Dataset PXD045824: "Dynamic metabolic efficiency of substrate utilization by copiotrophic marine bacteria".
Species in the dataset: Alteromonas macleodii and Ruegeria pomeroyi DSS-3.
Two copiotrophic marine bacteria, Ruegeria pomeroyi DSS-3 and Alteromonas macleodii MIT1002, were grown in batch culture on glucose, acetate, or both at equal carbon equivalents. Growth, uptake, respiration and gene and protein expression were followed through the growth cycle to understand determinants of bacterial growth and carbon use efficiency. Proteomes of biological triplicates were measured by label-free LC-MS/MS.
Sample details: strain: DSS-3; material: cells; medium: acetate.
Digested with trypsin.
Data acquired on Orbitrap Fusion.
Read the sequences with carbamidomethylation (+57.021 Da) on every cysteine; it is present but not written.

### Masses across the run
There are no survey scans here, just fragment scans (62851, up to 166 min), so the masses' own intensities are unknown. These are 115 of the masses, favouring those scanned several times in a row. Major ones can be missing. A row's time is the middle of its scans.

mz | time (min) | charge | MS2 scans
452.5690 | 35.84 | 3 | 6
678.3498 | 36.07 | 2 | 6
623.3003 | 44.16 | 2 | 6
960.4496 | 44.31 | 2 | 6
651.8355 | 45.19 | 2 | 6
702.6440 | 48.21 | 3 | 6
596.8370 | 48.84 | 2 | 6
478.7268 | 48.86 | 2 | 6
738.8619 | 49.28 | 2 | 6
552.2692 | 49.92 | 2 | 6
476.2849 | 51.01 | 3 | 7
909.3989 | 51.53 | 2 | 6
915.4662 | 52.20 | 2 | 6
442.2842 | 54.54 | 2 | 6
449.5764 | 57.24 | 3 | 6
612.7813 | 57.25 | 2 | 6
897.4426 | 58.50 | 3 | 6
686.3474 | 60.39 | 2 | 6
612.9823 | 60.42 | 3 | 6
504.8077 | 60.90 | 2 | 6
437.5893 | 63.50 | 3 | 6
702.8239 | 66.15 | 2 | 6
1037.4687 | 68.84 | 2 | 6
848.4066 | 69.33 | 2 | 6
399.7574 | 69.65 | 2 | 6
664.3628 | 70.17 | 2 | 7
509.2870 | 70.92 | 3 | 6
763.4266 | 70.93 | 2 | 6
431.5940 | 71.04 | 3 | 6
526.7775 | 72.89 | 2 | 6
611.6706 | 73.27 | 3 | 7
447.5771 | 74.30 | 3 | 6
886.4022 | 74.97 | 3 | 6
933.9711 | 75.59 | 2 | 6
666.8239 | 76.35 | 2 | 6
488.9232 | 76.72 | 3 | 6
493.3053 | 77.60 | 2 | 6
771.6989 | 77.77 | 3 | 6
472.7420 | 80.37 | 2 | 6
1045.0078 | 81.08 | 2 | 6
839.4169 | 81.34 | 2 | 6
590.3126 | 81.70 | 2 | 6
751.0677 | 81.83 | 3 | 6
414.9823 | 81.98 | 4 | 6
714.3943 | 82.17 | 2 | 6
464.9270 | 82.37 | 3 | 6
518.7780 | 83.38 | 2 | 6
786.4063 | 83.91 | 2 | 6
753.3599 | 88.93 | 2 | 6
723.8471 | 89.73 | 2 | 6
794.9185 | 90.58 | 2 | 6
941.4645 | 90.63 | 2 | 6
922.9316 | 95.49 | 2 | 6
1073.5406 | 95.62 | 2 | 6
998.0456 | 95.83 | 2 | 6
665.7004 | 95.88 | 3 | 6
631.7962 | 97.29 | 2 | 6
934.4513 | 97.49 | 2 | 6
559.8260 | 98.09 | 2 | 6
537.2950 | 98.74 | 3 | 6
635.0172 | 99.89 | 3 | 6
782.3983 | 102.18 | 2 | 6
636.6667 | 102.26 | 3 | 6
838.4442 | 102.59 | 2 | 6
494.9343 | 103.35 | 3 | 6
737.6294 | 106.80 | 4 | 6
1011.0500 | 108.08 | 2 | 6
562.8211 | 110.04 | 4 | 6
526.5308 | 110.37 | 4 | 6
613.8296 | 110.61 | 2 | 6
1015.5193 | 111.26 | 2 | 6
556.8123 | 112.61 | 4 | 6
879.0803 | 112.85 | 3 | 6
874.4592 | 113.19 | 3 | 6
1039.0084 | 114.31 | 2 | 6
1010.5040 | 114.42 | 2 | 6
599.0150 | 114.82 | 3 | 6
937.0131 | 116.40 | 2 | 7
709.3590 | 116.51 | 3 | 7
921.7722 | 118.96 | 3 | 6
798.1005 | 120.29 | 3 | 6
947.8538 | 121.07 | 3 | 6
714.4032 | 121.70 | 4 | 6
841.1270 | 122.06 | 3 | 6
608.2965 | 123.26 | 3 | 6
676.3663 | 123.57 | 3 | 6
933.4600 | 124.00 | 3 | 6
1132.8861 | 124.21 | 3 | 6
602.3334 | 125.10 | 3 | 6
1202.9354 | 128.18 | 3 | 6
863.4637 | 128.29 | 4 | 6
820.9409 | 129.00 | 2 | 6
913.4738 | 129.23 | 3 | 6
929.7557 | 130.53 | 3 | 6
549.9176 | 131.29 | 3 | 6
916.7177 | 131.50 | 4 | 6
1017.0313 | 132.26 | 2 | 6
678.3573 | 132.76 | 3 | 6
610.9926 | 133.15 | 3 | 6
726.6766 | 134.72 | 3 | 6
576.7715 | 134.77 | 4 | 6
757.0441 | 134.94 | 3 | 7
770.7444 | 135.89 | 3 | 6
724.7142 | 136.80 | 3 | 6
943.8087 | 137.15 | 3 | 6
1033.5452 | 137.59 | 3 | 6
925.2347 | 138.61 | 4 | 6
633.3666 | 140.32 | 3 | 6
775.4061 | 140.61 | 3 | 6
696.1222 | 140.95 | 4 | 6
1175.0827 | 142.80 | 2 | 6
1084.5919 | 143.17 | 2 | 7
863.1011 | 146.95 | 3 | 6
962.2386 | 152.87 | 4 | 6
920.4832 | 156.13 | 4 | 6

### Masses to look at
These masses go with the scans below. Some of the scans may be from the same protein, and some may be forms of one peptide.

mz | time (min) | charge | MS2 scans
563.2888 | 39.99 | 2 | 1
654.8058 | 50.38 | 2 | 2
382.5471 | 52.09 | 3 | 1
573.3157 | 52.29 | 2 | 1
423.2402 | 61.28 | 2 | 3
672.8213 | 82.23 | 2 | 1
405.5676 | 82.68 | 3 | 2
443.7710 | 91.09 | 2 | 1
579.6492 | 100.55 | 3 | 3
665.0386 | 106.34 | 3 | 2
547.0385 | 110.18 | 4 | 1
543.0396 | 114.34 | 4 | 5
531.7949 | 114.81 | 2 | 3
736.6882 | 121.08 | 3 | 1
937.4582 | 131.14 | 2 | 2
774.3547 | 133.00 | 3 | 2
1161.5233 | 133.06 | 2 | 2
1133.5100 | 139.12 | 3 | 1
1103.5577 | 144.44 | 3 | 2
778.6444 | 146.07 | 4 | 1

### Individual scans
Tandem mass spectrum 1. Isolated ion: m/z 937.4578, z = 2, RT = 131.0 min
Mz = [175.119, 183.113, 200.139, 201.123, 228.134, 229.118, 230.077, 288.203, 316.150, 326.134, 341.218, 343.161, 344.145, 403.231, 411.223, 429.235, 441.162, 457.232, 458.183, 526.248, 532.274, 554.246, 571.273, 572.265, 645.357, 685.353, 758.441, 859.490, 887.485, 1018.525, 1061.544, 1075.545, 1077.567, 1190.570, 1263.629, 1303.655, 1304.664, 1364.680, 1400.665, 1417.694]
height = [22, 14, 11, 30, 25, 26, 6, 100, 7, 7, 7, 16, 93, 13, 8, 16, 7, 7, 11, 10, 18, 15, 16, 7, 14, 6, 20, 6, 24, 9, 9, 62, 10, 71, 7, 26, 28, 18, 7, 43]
Potential peptides:
1. LDDINLDGMELIEDIR (fairly confident, 90%)
From: Probable transaldolase (tal, Q5LNS5)
Marked peaks: 175.119 -> y1, 288.203 -> y2, 403.231 -> y3, 532.274 -> y4, 645.357 -> y5, 758.441 -> y6, 887.485 -> y7, 1018.525 -> y8, 1075.545 -> y9, 1190.570 -> y10, 1303.655 -> y11, 1417.694 -> y12, 229.118 -> b2, 344.145 -> b3, 457.232 -> b4, 571.273 -> b5, 1400.665 -> y12-NH3, 326.134 -> b3-H2O, 554.246 -> b5-NH3, 201.123 -> a2, 316.150 -> a3, 429.235 -> a4, 200.139 -> int IN-CO, 228.134 -> int IN, 341.218 -> int INL, 343.161 -> int DIN, 1304.664 -> y11+i

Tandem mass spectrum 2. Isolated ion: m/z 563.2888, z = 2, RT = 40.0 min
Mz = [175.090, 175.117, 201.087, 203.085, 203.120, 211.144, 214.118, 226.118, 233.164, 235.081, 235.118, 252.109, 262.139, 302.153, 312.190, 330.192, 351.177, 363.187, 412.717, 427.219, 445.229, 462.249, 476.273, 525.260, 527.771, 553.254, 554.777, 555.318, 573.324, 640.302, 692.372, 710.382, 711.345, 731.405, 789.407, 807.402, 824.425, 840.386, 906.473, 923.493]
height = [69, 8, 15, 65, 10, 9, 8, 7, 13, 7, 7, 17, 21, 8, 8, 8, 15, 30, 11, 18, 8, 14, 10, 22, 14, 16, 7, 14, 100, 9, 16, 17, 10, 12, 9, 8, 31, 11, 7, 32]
Potential peptides:
1. AMVNHPLTDK (confident, 99%)
From: Probable transaldolase (tal, Q5LNS5)
Marked peaks: 262.139 -> y2, 363.187 -> y3, 476.273 -> y4, 573.324 -> y5, 710.382 -> y6, 824.425 -> y7, 412.717 -> y7(2+), 923.493 -> y8, 462.249 -> y8(2+), 527.771 -> y9(2+), 203.085 -> b2, 302.153 -> b3, 553.254 -> b5, 555.318 -> y5-H2O, 692.372 -> y6-H2O, 807.402 -> y7-NH3, 906.473 -> y8-NH3, 175.090 -> a2, 525.260 -> a5, 554.777 -> precursor-NH3(2+), 211.144 -> int PL, 214.118 -> int VN, 235.118 -> int HP, 252.109 -> int NH, 312.190 -> int PLT, 351.177 -> int VNH, 427.219 -> int PLTD

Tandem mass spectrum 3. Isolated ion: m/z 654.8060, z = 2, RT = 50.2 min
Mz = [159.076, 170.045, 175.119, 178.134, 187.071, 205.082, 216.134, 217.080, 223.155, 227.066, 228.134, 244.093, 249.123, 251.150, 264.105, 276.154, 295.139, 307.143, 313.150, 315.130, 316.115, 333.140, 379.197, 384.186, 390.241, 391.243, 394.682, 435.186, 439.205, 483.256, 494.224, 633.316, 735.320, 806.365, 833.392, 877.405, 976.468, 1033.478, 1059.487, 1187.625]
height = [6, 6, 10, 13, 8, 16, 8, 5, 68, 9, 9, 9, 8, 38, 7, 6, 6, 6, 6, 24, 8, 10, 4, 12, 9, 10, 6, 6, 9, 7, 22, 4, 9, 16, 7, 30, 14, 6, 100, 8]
Potential peptides:
1. SKYDPGSAAVQDA (confident, 99%)
From: Rrf2 family protein (SPOA0186, Q5LL43)
Marked peaks: 205.082 -> y2, 333.140 -> y3, 216.134 -> b2, 379.197 -> b3, 494.224 -> b4, 806.365 -> b8, 877.405 -> b9, 439.205 -> b9(2+), 976.468 -> b10, 187.071 -> y2-H2O, 315.130 -> y3-H2O, 316.115 -> y3-NH3, 394.682 -> b8-H2O(2+), 313.150 -> int PGSA, 384.186 -> int PGSAA, 483.256 -> int PGSAAV

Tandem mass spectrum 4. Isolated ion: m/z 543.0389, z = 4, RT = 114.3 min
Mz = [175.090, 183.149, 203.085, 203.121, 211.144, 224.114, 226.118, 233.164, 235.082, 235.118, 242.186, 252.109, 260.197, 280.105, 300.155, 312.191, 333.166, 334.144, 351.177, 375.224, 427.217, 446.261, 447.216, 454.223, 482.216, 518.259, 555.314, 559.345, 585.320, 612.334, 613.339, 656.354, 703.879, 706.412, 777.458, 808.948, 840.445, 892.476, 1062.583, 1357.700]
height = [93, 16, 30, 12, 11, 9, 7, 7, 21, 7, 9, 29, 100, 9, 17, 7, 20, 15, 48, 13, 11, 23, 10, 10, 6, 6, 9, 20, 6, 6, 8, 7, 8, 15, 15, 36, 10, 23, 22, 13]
Potential peptides:
1. AMVNHPLTDKGLDAFLADIK (confident, 99%)
From: Probable transaldolase (tal, Q5LNS5)
Marked peaks: 260.197 -> y2, 375.224 -> y3, 446.261 -> y4, 559.345 -> y5, 706.412 -> y6, 892.476 -> y8, 1062.583 -> y10, 703.879 -> y13(2+), 808.948 -> y15(2+), 585.320 -> y16(3+), 656.354 -> y18(3+), 203.085 -> b2, 242.186 -> y2-H2O, 175.090 -> a2, 183.149 -> int PL-CO, 211.144 -> int PL, 224.114 -> int NH-CO, 235.118 -> int HP, 252.109 -> int NH, 300.155 -> int LDA, 312.191 -> int PLT, 351.177 -> int VNH, 427.217 -> int PLTD, 482.216 -> int MVNH, 555.314 -> int PLTDK, 612.334 -> int PLTDKG

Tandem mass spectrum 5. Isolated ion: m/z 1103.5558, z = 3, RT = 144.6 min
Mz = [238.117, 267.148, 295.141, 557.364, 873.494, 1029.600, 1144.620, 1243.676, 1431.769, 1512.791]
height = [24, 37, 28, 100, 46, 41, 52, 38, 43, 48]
Potential peptides:
1. FFVDTAEIDAIAELNDLGMVDGVTTNPSLIK (tentative, 60%)
2. something else (tentative, 40%)
From: Probable transaldolase (tal, Q5LNS5), if the peptide is right
Marked peaks: 557.364 -> y5, 873.494 -> y8, 1029.600 -> y10, 1144.620 -> y11, 1243.676 -> y12, 1431.769 -> y14, 295.141 -> b2, 267.148 -> a2

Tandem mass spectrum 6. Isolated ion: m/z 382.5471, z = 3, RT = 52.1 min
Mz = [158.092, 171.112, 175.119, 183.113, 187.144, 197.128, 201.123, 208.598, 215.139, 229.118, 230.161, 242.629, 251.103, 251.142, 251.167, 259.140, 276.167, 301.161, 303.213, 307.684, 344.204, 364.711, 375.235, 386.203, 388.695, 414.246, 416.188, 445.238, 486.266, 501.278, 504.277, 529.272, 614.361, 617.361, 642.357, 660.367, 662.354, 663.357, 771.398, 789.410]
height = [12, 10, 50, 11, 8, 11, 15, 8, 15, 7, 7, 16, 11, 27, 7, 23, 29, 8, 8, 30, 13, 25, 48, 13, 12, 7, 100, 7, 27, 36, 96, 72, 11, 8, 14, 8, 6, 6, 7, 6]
Potential peptides:
1. SGRDIIEVTR (confident, 99%)
From: Probable transaldolase (tal, Q5LNS5)
Marked peaks: 175.119 -> y1, 276.167 -> y2, 375.235 -> y3, 504.277 -> y4, 617.361 -> y5, 301.161 -> b3, 416.188 -> b4, 208.598 -> b4(2+), 529.272 -> b5, 642.357 -> b6, 771.398 -> b7, 386.203 -> b7(2+), 486.266 -> b9(2+), 158.092 -> y1-NH3, 259.140 -> y2-NH3, 501.278 -> a5, 614.361 -> a6, 183.113 -> int VT-H2O, 201.123 -> int VT, 229.118 -> int DI

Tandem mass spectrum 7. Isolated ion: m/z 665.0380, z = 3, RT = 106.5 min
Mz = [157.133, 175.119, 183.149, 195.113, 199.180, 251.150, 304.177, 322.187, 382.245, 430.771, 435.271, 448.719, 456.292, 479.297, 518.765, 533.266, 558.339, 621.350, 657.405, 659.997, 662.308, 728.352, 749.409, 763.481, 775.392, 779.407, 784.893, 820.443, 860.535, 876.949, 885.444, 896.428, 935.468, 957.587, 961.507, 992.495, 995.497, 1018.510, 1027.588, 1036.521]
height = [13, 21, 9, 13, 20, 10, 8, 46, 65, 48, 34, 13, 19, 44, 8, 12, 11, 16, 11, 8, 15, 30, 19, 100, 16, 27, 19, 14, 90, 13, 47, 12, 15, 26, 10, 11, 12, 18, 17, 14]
Potential peptides:
1. ALHLWQADTPPPPLPLAR (confident, 99%)
From: tRNA dimethylallyltransferase (miaA, Q5LSV5)
Marked peaks: 175.119 -> y1, 456.292 -> y4, 763.481 -> y7, 382.245 -> y7(2+), 860.535 -> y8, 430.771 -> y8(2+), 957.587 -> y9, 479.297 -> y9(2+), 322.187 -> b3, 435.271 -> b4, 621.350 -> b5, 749.409 -> b6, 820.443 -> b7, 935.468 -> b8, 1036.521 -> b9, 518.765 -> b9(2+), 304.177 -> b3-H2O, 1018.510 -> b9-H2O, 157.133 -> a2, 195.113 -> int PP, 251.150 -> int LH

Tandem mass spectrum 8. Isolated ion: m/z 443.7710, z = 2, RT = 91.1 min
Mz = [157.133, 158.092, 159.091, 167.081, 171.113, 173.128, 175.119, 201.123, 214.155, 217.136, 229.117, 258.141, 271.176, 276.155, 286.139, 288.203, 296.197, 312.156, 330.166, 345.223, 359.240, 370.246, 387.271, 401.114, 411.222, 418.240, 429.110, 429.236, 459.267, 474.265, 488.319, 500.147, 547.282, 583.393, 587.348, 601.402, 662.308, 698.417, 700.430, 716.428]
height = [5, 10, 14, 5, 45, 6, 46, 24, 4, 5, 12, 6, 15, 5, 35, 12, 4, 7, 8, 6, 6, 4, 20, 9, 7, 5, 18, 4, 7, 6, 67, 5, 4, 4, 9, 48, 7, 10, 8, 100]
Potential peptides:
1. GLDLTVLR (confident, 99%)
From: ABC transporter, ATP-binding protein (SPO2488, Q5LQK1)
Marked peaks: 175.119 -> y1, 288.203 -> y2, 387.271 -> y3, 488.319 -> y4, 601.402 -> y5, 716.428 -> y6, 171.113 -> b2, 286.139 -> b3, 158.092 -> y1-NH3, 271.176 -> y2-NH3, 370.246 -> y3-NH3, 583.393 -> y5-H2O, 698.417 -> y6-H2O, 258.141 -> a3, 173.128 -> int TV-CO, 201.123 -> int TV, 229.117 -> int LD, 312.156 -> int DLT-H2O, 330.166 -> int DLT, 429.236 -> int DLTV

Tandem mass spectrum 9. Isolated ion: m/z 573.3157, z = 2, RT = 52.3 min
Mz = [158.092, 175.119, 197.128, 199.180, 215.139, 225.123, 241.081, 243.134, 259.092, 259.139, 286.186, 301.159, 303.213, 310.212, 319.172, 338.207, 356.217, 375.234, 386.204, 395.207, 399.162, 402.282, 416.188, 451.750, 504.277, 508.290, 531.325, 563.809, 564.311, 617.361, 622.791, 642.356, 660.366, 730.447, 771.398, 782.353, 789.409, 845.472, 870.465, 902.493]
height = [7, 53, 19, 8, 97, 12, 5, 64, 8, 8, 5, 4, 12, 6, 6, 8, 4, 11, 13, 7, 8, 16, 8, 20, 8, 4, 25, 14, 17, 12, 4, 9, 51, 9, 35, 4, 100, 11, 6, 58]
The same neutral mass as scan 6, in a different charge state and at about the same time. The peaks in common include that scan's b4, b6, b7, b7(2+), y1, y3, y4 and y5.
Potential peptides:
1. SGRDIIEVTR (confident, 99%)
From: Probable transaldolase (tal, Q5LNS5)
Marked peaks: 175.119 -> y1, 375.234 -> y3, 504.277 -> y4, 617.361 -> y5, 730.447 -> y6, 845.472 -> y7, 301.159 -> b3, 416.188 -> b4, 642.356 -> b6, 771.398 -> b7, 386.204 -> b7(2+), 870.465 -> b8, 158.092 -> y1-NH3, 259.139 -> y2-NH3, 399.162 -> b4-NH3, 564.311 -> precursor-H2O(2+)
Likely co-fragmented peptide: ELIEEEVKR (2+), giving 243.134 -> b2, 303.213 -> y2, 356.217 -> b3, 402.282 -> y3, 531.325 -> y4, 660.366 -> y5, 789.409 -> y6, 902.493 -> y7

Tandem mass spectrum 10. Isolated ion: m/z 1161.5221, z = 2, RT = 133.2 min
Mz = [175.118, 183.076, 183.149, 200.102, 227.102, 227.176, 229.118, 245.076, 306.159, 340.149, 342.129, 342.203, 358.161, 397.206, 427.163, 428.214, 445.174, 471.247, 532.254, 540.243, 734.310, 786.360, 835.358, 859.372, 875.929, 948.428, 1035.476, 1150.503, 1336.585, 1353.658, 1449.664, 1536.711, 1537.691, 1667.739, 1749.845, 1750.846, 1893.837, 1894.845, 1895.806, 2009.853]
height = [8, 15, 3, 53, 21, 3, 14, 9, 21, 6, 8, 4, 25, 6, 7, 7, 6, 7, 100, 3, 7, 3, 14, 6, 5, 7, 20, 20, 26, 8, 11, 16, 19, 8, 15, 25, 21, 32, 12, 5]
Potential peptides:
1. AQLDPEMSLWDSLTSDPEMR via the M+1 peak (confident, 99%)
From: ABC transporter, ATP-binding protein (SPO2488, Q5LQK1)
Marked peaks: 175.118 -> y1, 306.159 -> y2, 532.254 -> y4, 734.310 -> y6, 835.358 -> y7, 1035.476 -> y9, 1150.503 -> y10, 1336.585 -> y11, 1449.664 -> y12, 1536.711 -> y13, 1667.739 -> y14, 1893.837 -> y16, 200.102 -> b2, 428.214 -> b4, 183.076 -> b2-NH3, 227.102 -> int PE, 229.118 -> int LD, 342.129 -> int DPE, 445.174 -> int PEMS, 1894.845 -> y16+i

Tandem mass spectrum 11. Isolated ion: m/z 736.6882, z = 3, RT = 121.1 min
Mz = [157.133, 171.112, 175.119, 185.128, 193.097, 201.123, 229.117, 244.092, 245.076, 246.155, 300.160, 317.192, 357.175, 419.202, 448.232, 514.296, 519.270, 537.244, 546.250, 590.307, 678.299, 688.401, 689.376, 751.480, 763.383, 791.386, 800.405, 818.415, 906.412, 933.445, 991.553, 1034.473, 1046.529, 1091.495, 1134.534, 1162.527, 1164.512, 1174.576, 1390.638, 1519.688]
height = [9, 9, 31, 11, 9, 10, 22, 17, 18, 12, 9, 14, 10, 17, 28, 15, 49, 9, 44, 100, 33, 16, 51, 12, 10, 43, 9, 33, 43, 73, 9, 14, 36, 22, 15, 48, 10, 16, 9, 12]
Potential peptides:
1. RFDQMLDQGALDEVAAMAAR (confident, 99%)
From: tRNA dimethylallyltransferase (miaA, Q5LSV5)
Marked peaks: 175.119 -> y1, 246.155 -> y2, 317.192 -> y3, 448.232 -> y4, 519.270 -> y5, 590.307 -> y6, 689.376 -> y7, 818.415 -> y8, 933.445 -> y9, 1046.529 -> y10, 1174.576 -> y12, 419.202 -> b3, 678.299 -> b5, 791.386 -> b6, 906.412 -> b7, 1034.473 -> b8, 1091.495 -> b9, 546.250 -> b9(2+), 1162.527 -> b10, 1390.638 -> b12, 1519.688 -> b13, 800.405 -> y8-H2O, 537.244 -> b9-H2O(2+), 1134.534 -> a10, 157.133 -> int AL-CO, 171.112 -> int VA, 185.128 -> int AL, 201.123 -> int LD-CO, 229.117 -> int LD, 244.092 -> int DQ, 245.076 -> int DE, 357.175 -> int LDQ

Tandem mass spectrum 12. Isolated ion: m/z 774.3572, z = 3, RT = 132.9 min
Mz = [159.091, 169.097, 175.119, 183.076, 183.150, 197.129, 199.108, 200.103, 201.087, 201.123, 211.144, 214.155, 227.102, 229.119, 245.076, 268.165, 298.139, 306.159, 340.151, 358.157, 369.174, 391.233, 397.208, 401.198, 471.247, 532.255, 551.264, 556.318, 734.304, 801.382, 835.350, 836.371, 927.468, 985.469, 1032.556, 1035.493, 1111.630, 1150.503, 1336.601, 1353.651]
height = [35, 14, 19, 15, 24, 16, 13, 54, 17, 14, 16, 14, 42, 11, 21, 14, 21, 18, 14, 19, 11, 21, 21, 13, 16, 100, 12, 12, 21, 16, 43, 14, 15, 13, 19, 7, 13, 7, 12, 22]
Potential peptides:
1. AQLDPEMSLWDSLTSDPEMR (fairly confident, 90%)
From: ABC transporter, ATP-binding protein (SPO2488, Q5LQK1)
Marked peaks: 175.119 -> y1, 306.159 -> y2, 532.255 -> y4, 734.304 -> y6, 835.350 -> y7, 1035.493 -> y9, 1150.503 -> y10, 1336.601 -> y11, 200.103 -> b2, 985.469 -> b9, 183.076 -> b2-NH3, 199.108 -> int PE-CO, 201.123 -> int SL, 227.102 -> int PE, 229.119 -> int LD, 159.091 -> W immonium

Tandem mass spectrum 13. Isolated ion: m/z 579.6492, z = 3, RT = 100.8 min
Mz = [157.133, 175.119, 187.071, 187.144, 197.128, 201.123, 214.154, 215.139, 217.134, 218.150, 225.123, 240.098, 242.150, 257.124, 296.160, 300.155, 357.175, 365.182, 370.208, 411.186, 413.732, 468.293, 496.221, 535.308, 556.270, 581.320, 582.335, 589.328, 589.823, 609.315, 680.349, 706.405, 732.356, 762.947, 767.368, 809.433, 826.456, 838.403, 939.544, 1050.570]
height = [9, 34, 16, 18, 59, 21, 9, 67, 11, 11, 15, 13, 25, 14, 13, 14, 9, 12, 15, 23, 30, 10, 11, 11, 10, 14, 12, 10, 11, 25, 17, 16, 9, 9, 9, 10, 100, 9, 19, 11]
Potential peptides:
1. EIADLQQLPFNHLAK (fairly confident, 90%)
From: Rrf2 family protein (SPOA0186, Q5LL43)
Marked peaks: 218.150 -> y2, 468.293 -> y4, 582.335 -> y5, 826.456 -> y7, 413.732 -> y7(2+), 939.544 -> y8, 201.123 -> y2-NH3, 809.433 -> y7-NH3, 1050.570 -> y9-NH3, 589.823 -> y10-NH3(2+), 225.123 -> b2-H2O, 296.160 -> b3-H2O, 411.186 -> b4-H2O, 215.139 -> a2, 187.071 -> int AD, 214.154 -> int LQ-CO, 242.150 -> int LQ, 257.124 -> int QQ, 300.155 -> int IAD, 357.175 -> int DLQ, 370.208 -> int LQQ, 609.315 -> int PFNHL, 680.349 -> int PFNHLA

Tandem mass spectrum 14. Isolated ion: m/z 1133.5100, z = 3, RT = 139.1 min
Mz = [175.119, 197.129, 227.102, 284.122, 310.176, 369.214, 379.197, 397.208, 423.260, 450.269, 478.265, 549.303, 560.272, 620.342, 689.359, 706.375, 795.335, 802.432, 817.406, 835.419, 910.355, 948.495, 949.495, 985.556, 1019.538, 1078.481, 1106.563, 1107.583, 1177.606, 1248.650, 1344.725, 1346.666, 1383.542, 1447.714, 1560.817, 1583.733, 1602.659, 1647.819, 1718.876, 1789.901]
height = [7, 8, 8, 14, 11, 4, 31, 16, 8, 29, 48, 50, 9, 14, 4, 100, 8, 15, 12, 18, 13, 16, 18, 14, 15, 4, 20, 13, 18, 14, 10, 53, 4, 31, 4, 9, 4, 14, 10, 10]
Potential peptides:
1. SVGYMEQDPTMSGFATLGDYAASALEPGELYK (fairly confident, 90%)
From: ABC transporter, ATP-binding protein (SPO2488, Q5LQK1)
Marked peaks: 310.176 -> y2, 423.260 -> y3, 706.375 -> y6, 835.419 -> y7, 948.495 -> y8, 1019.538 -> y9, 1106.563 -> y10, 1177.606 -> y11, 1248.650 -> y12, 1583.733 -> y15, 795.335 -> b7, 910.355 -> b8, 1383.542 -> b13, 689.359 -> y6-NH3, 817.406 -> y7-H2O, 284.122 -> int EPG, 397.208 -> int LEPG, 560.272 -> int PGELY, 949.495 -> y8+i

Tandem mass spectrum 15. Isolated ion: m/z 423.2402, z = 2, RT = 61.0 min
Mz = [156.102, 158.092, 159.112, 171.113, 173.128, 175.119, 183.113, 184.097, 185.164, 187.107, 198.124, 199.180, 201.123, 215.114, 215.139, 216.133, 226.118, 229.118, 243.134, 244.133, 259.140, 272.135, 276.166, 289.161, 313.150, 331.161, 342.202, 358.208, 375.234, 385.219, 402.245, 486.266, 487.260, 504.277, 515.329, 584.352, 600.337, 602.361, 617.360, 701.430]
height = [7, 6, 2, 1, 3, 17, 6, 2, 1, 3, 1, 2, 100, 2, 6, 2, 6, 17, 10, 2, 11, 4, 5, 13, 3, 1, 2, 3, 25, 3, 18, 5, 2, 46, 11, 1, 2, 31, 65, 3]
Against scan 9, this peptide measures about 300.15 Da lighter. Shared peaks include that scan's y1, y3, y4 and y5. Moved by the same mass: that scan's b6 to 342.202 (b3 here).
Potential peptides:
1. DIIEVTR (confident, 99%)
From: Probable transaldolase (tal, Q5LNS5)
Marked peaks: 175.119 -> y1, 276.166 -> y2, 375.234 -> y3, 504.277 -> y4, 617.360 -> y5, 229.118 -> b2, 342.202 -> b3, 158.092 -> y1-NH3, 259.140 -> y2-NH3, 358.208 -> y3-NH3, 486.266 -> y4-H2O, 600.337 -> y5-NH3, 201.123 -> a2, 215.139 -> int IE-CO, 243.134 -> int IE

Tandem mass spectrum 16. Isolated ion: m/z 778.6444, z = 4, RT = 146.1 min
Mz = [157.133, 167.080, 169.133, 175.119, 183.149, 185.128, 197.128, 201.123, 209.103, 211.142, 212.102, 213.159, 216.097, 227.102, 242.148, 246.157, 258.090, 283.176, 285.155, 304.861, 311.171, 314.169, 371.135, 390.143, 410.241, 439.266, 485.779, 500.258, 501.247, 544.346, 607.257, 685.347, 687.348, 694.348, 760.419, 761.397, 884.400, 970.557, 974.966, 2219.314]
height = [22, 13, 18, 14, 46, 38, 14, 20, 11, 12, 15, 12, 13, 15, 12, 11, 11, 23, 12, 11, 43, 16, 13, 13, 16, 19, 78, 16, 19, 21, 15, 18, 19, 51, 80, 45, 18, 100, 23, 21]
Potential peptides: no reliable match

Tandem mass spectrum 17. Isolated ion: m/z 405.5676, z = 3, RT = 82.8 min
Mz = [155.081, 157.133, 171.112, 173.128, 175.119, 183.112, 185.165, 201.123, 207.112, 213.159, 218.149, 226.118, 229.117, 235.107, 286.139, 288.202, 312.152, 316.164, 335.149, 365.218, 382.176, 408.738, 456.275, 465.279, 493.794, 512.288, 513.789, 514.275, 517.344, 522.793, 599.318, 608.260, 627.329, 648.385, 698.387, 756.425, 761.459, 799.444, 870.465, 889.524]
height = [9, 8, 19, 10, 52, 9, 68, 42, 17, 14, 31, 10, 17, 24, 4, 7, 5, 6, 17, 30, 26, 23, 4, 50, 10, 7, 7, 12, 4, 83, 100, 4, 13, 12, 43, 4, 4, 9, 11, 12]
Relative to scan 8, this peptide measures about 328.15 Da heavier. Recurring here: scan 8's b2, b3 and y1.
Potential peptides:
1. GLDLTVLRGDR (fairly confident, 90%)
From: ABC transporter, ATP-binding protein (SPO2488, Q5LQK1)
Marked peaks: 175.119 -> y1, 408.738 -> y7(2+), 465.279 -> y8(2+), 522.793 -> y9(2+), 171.112 -> b2, 286.139 -> b3, 698.387 -> y6-NH3, 799.444 -> y7-NH3, 456.275 -> y8-H2O(2+), 513.789 -> y9-H2O(2+), 514.275 -> y9-NH3(2+), 173.128 -> int TV-CO, 183.112 -> int TV-H2O, 185.165 -> int VL-CO, 201.123 -> int TV, 213.159 -> int VL, 229.117 -> int LD

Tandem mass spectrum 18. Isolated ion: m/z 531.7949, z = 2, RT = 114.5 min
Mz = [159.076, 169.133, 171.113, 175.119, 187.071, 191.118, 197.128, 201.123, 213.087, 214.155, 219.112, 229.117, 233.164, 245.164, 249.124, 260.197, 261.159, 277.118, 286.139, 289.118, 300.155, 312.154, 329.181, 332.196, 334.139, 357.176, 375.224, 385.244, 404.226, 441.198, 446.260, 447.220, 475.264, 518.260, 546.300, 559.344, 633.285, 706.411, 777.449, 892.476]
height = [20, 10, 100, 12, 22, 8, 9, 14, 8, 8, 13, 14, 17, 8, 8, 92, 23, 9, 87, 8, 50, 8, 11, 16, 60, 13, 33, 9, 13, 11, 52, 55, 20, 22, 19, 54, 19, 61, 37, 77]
Relative to scan 4, the neutral mass is about 1106.55 Da lighter. Shared peaks include scan 4's y2, y3, y4, y5, y6 and y8.
Potential peptides:
1. GLDAFLADIK (confident, 99%)
From: Probable transaldolase (tal, Q5LNS5)
Marked peaks: 260.197 -> y2, 375.224 -> y3, 446.260 -> y4, 559.344 -> y5, 706.411 -> y6, 777.449 -> y7, 892.476 -> y8, 171.113 -> b2, 286.139 -> b3, 357.176 -> b4, 329.181 -> a4, 159.076 -> int DA-CO, 187.071 -> int DA, 191.118 -> int AF-CO, 201.123 -> int LD-CO, 219.112 -> int AF, 229.117 -> int LD, 233.164 -> int FL-CO, 261.159 -> int FL, 300.155 -> int LDA, 332.196 -> int AFL, 334.139 -> int DAF, 447.220 -> int LDAF

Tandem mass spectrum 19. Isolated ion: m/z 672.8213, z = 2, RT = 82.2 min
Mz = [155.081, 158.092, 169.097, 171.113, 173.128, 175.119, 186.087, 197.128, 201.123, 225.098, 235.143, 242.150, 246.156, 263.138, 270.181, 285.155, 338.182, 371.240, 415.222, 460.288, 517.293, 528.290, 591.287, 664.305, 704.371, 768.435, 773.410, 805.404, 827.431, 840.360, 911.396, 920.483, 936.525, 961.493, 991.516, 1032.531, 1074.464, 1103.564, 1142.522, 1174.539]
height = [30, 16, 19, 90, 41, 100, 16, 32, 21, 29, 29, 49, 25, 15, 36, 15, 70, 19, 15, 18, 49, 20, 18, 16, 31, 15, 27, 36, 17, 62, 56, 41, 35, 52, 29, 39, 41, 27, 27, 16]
Potential peptides:
1. AVVYAGGWSDYR via the M+1 peak (confident, 99%)
From: ABC transporter, ATP-binding protein (SPO2488, Q5LQK1)
Marked peaks: 175.119 -> y1, 338.182 -> y2, 840.360 -> y7, 911.396 -> y8, 1074.464 -> y9, 171.113 -> b2, 270.181 -> b3, 158.092 -> y1-NH3, 186.087 -> int AGG

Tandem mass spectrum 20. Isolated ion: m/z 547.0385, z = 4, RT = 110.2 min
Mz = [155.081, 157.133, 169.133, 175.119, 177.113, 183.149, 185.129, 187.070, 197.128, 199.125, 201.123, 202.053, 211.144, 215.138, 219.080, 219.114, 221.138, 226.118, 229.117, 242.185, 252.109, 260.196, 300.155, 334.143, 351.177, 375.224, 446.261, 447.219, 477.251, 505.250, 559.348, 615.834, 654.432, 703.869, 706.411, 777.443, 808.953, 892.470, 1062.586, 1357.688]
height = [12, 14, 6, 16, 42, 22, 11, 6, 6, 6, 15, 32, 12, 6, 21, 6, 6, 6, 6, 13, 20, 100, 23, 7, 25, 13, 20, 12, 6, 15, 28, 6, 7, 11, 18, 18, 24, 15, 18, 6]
Compared with scan 4, this peptide measures about 16.00 Da heavier. Recurring here: that scan's y3, y4, y5, y6, y8, y10, y13(2+) and y15(2+). Shifted by that mass: scan 4's b2 to 219.080.
Potential peptides:
1. AM(+15.99)VNHPLTDKGLDAFLADIK (confident, 99%)
From: Probable transaldolase (tal, Q5LNS5)
Marked peaks: 260.196 -> y2, 375.224 -> y3, 446.261 -> y4, 559.348 -> y5, 706.411 -> y6, 777.443 -> y7, 892.470 -> y8, 1062.586 -> y10, 703.869 -> y13(2+), 808.953 -> y15(2+), 219.080 -> b2, 242.185 -> y2-H2O, 155.081 -> b2-CH4SO, 505.250 -> b5-CH4SO, 157.133 -> int LA-CO, 183.149 -> int PL-CO, 185.129 -> int LA, 187.070 -> int DA, 197.128 -> int LT-H2O, 201.123 -> int LD-CO, 211.144 -> int PL, 215.138 -> int LT, 219.114 -> int AF, 229.117 -> int LD, 252.109 -> int NH, 300.155 -> int LDA, 351.177 -> int VNH

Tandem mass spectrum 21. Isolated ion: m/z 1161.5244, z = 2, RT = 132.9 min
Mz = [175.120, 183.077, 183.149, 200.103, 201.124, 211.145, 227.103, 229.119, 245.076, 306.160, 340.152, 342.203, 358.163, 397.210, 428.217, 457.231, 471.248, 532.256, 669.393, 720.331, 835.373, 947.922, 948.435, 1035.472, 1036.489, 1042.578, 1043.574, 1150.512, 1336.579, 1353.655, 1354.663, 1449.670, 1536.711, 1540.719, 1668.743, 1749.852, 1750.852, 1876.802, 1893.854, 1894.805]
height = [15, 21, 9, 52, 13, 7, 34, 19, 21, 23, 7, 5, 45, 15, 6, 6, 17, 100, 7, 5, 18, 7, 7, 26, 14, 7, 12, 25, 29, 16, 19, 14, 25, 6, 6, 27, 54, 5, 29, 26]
Potential peptides:
1. AQLDPEMSLWDSLTSDPEMR via the M+1 peak (confident, 99%)
From: ABC transporter, ATP-binding protein (SPO2488, Q5LQK1)
Marked peaks: 175.120 -> y1, 306.160 -> y2, 532.256 -> y4, 835.373 -> y7, 948.435 -> y8, 1035.472 -> y9, 1150.512 -> y10, 1336.579 -> y11, 1449.670 -> y12, 1536.711 -> y13, 1893.854 -> y16, 200.103 -> b2, 428.217 -> b4, 1876.802 -> y16-NH3, 183.077 -> b2-NH3, 201.124 -> int SL, 227.103 -> int PE, 229.119 -> int LD

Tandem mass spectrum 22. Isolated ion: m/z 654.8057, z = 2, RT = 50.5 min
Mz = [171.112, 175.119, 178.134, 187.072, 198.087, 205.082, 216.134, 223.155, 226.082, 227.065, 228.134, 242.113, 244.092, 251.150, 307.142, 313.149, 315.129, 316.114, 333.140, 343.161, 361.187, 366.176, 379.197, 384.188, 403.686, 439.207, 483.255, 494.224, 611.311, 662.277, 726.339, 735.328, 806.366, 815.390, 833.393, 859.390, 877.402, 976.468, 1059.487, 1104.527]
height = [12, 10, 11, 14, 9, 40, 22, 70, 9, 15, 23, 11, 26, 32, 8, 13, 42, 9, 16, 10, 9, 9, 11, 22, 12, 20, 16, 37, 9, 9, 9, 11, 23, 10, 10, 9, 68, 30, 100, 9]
The same precursor as scan 3 and at about the same time. The peaks in common include that scan's b3, b4, b8, b9, b9(2+), b10, y2 and y3.
Potential peptides:
1. SKYDPGSAAVQDA (confident, 99%)
From: Rrf2 family protein (SPOA0186, Q5LL43)
Marked peaks: 205.082 -> y2, 333.140 -> y3, 815.390 -> y9, 216.134 -> b2, 379.197 -> b3, 494.224 -> b4, 735.328 -> b7, 806.366 -> b8, 403.686 -> b8(2+), 877.402 -> b9, 439.207 -> b9(2+), 976.468 -> b10, 1104.527 -> b11, 187.072 -> y2-H2O, 315.129 -> y3-H2O, 316.114 -> y3-NH3, 361.187 -> b3-H2O, 859.390 -> b9-H2O, 171.112 -> int AV, 228.134 -> int VQ, 242.113 -> int PGS, 244.092 -> int QD, 313.149 -> int PGSA, 343.161 -> int VQD, 384.188 -> int PGSAA, 483.255 -> int PGSAAV

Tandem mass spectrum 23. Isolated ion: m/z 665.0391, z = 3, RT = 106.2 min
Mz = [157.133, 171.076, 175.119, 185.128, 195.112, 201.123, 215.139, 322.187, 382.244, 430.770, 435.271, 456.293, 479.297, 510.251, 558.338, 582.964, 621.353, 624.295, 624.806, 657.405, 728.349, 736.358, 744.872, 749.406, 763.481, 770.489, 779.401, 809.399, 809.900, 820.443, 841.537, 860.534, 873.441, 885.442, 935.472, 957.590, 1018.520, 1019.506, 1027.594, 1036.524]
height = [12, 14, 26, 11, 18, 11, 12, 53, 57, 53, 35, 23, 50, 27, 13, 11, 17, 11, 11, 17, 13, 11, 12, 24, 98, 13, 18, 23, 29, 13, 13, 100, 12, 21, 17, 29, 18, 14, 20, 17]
The same precursor as scan 7 and at about the same time. Recurring here: scan 7's y1, y4, y7, y7(2+), y8, y8(2+), y9 and y9(2+).
Potential peptides:
1. ALHLWQADTPPPPLPLAR (confident, 99%)
From: tRNA dimethylallyltransferase (miaA, Q5LSV5)
Marked peaks: 175.119 -> y1, 456.293 -> y4, 763.481 -> y7, 382.244 -> y7(2+), 860.534 -> y8, 430.770 -> y8(2+), 957.590 -> y9, 479.297 -> y9(2+), 185.128 -> b2, 322.187 -> b3, 435.271 -> b4, 621.353 -> b5, 749.406 -> b6, 820.443 -> b7, 935.472 -> b8, 1036.524 -> b9, 510.251 -> b9-NH3(2+), 157.133 -> a2, 195.112 -> int PP

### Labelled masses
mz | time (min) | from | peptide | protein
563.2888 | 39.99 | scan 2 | AMVNHPLTDK | tal
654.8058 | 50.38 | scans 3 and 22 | SKYDPGSAAVQDA | Rrf2 family protein (Q5LL43)
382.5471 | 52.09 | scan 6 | SGRDIIEVTR | tal
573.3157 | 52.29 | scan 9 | SGRDIIEVTR | tal
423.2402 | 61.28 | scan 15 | DIIEVTR | tal
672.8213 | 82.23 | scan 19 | AVVYAGGWSDYR via the M+1 peak | ABC transporter, ATP-binding protein (Q5LQK1)
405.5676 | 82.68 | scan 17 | GLDLTVLRGDR | ABC transporter, ATP-binding protein (Q5LQK1)
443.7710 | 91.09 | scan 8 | GLDLTVLR | ABC transporter, ATP-binding protein (Q5LQK1)
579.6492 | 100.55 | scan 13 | EIADLQQLPFNHLAK | Rrf2 family protein (Q5LL43)
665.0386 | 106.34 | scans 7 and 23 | ALHLWQADTPPPPLPLAR | miaA
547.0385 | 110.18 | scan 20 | AM(+15.99)VNHPLTDKGLDAFLADIK | tal
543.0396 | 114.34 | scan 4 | AMVNHPLTDKGLDAFLADIK | tal
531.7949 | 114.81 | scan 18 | GLDAFLADIK | tal
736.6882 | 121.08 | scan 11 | RFDQMLDQGALDEVAAMAAR | miaA
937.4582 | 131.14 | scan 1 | LDDINLDGMELIEDIR | tal
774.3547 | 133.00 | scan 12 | AQLDPEMSLWDSLTSDPEMR | ABC transporter, ATP-binding protein (Q5LQK1)
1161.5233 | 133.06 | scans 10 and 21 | AQLDPEMSLWDSLTSDPEMR via the M+1 peak | ABC transporter, ATP-binding protein (Q5LQK1)
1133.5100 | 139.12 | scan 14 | SVGYMEQDPTMSGFATLGDYAASALEPGELYK | ABC transporter, ATP-binding protein (Q5LQK1)
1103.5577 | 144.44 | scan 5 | FFVDTAEIDAIAELNDLGMVDGVTTNPSLIK (uncertain) | tal, if the peptide is right
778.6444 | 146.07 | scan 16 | unknown | -

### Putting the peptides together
- Scans 1, 2, 4, 6, 9, 15, 18 and 20: 6 peptides of Probable transaldolase (tal, Q5LNS5). These scans cover residues 35-44, 133-148 and 191-210 of its 217 residues. Scan 5 may belong here too.
- Scans 3, 13 and 22: 2 peptides of Rrf2 family protein (SPOA0186, Q5LL43). These scans cover residues 29-43 and 148-160 of its 160 residues.
- Scans 7, 11 and 23: 2 peptides of tRNA dimethylallyltransferase (miaA, Q5LSV5). These scans cover residues 173-190 and 210-229 of its 291 residues.
- Scans 8, 10, 12, 14, 17, 19 and 21: 5 peptides of ABC transporter, ATP-binding protein (SPO2488, Q5LQK1). These scans cover residues 70-101, 300-310, 355-374 and 487-498 of its 602 residues.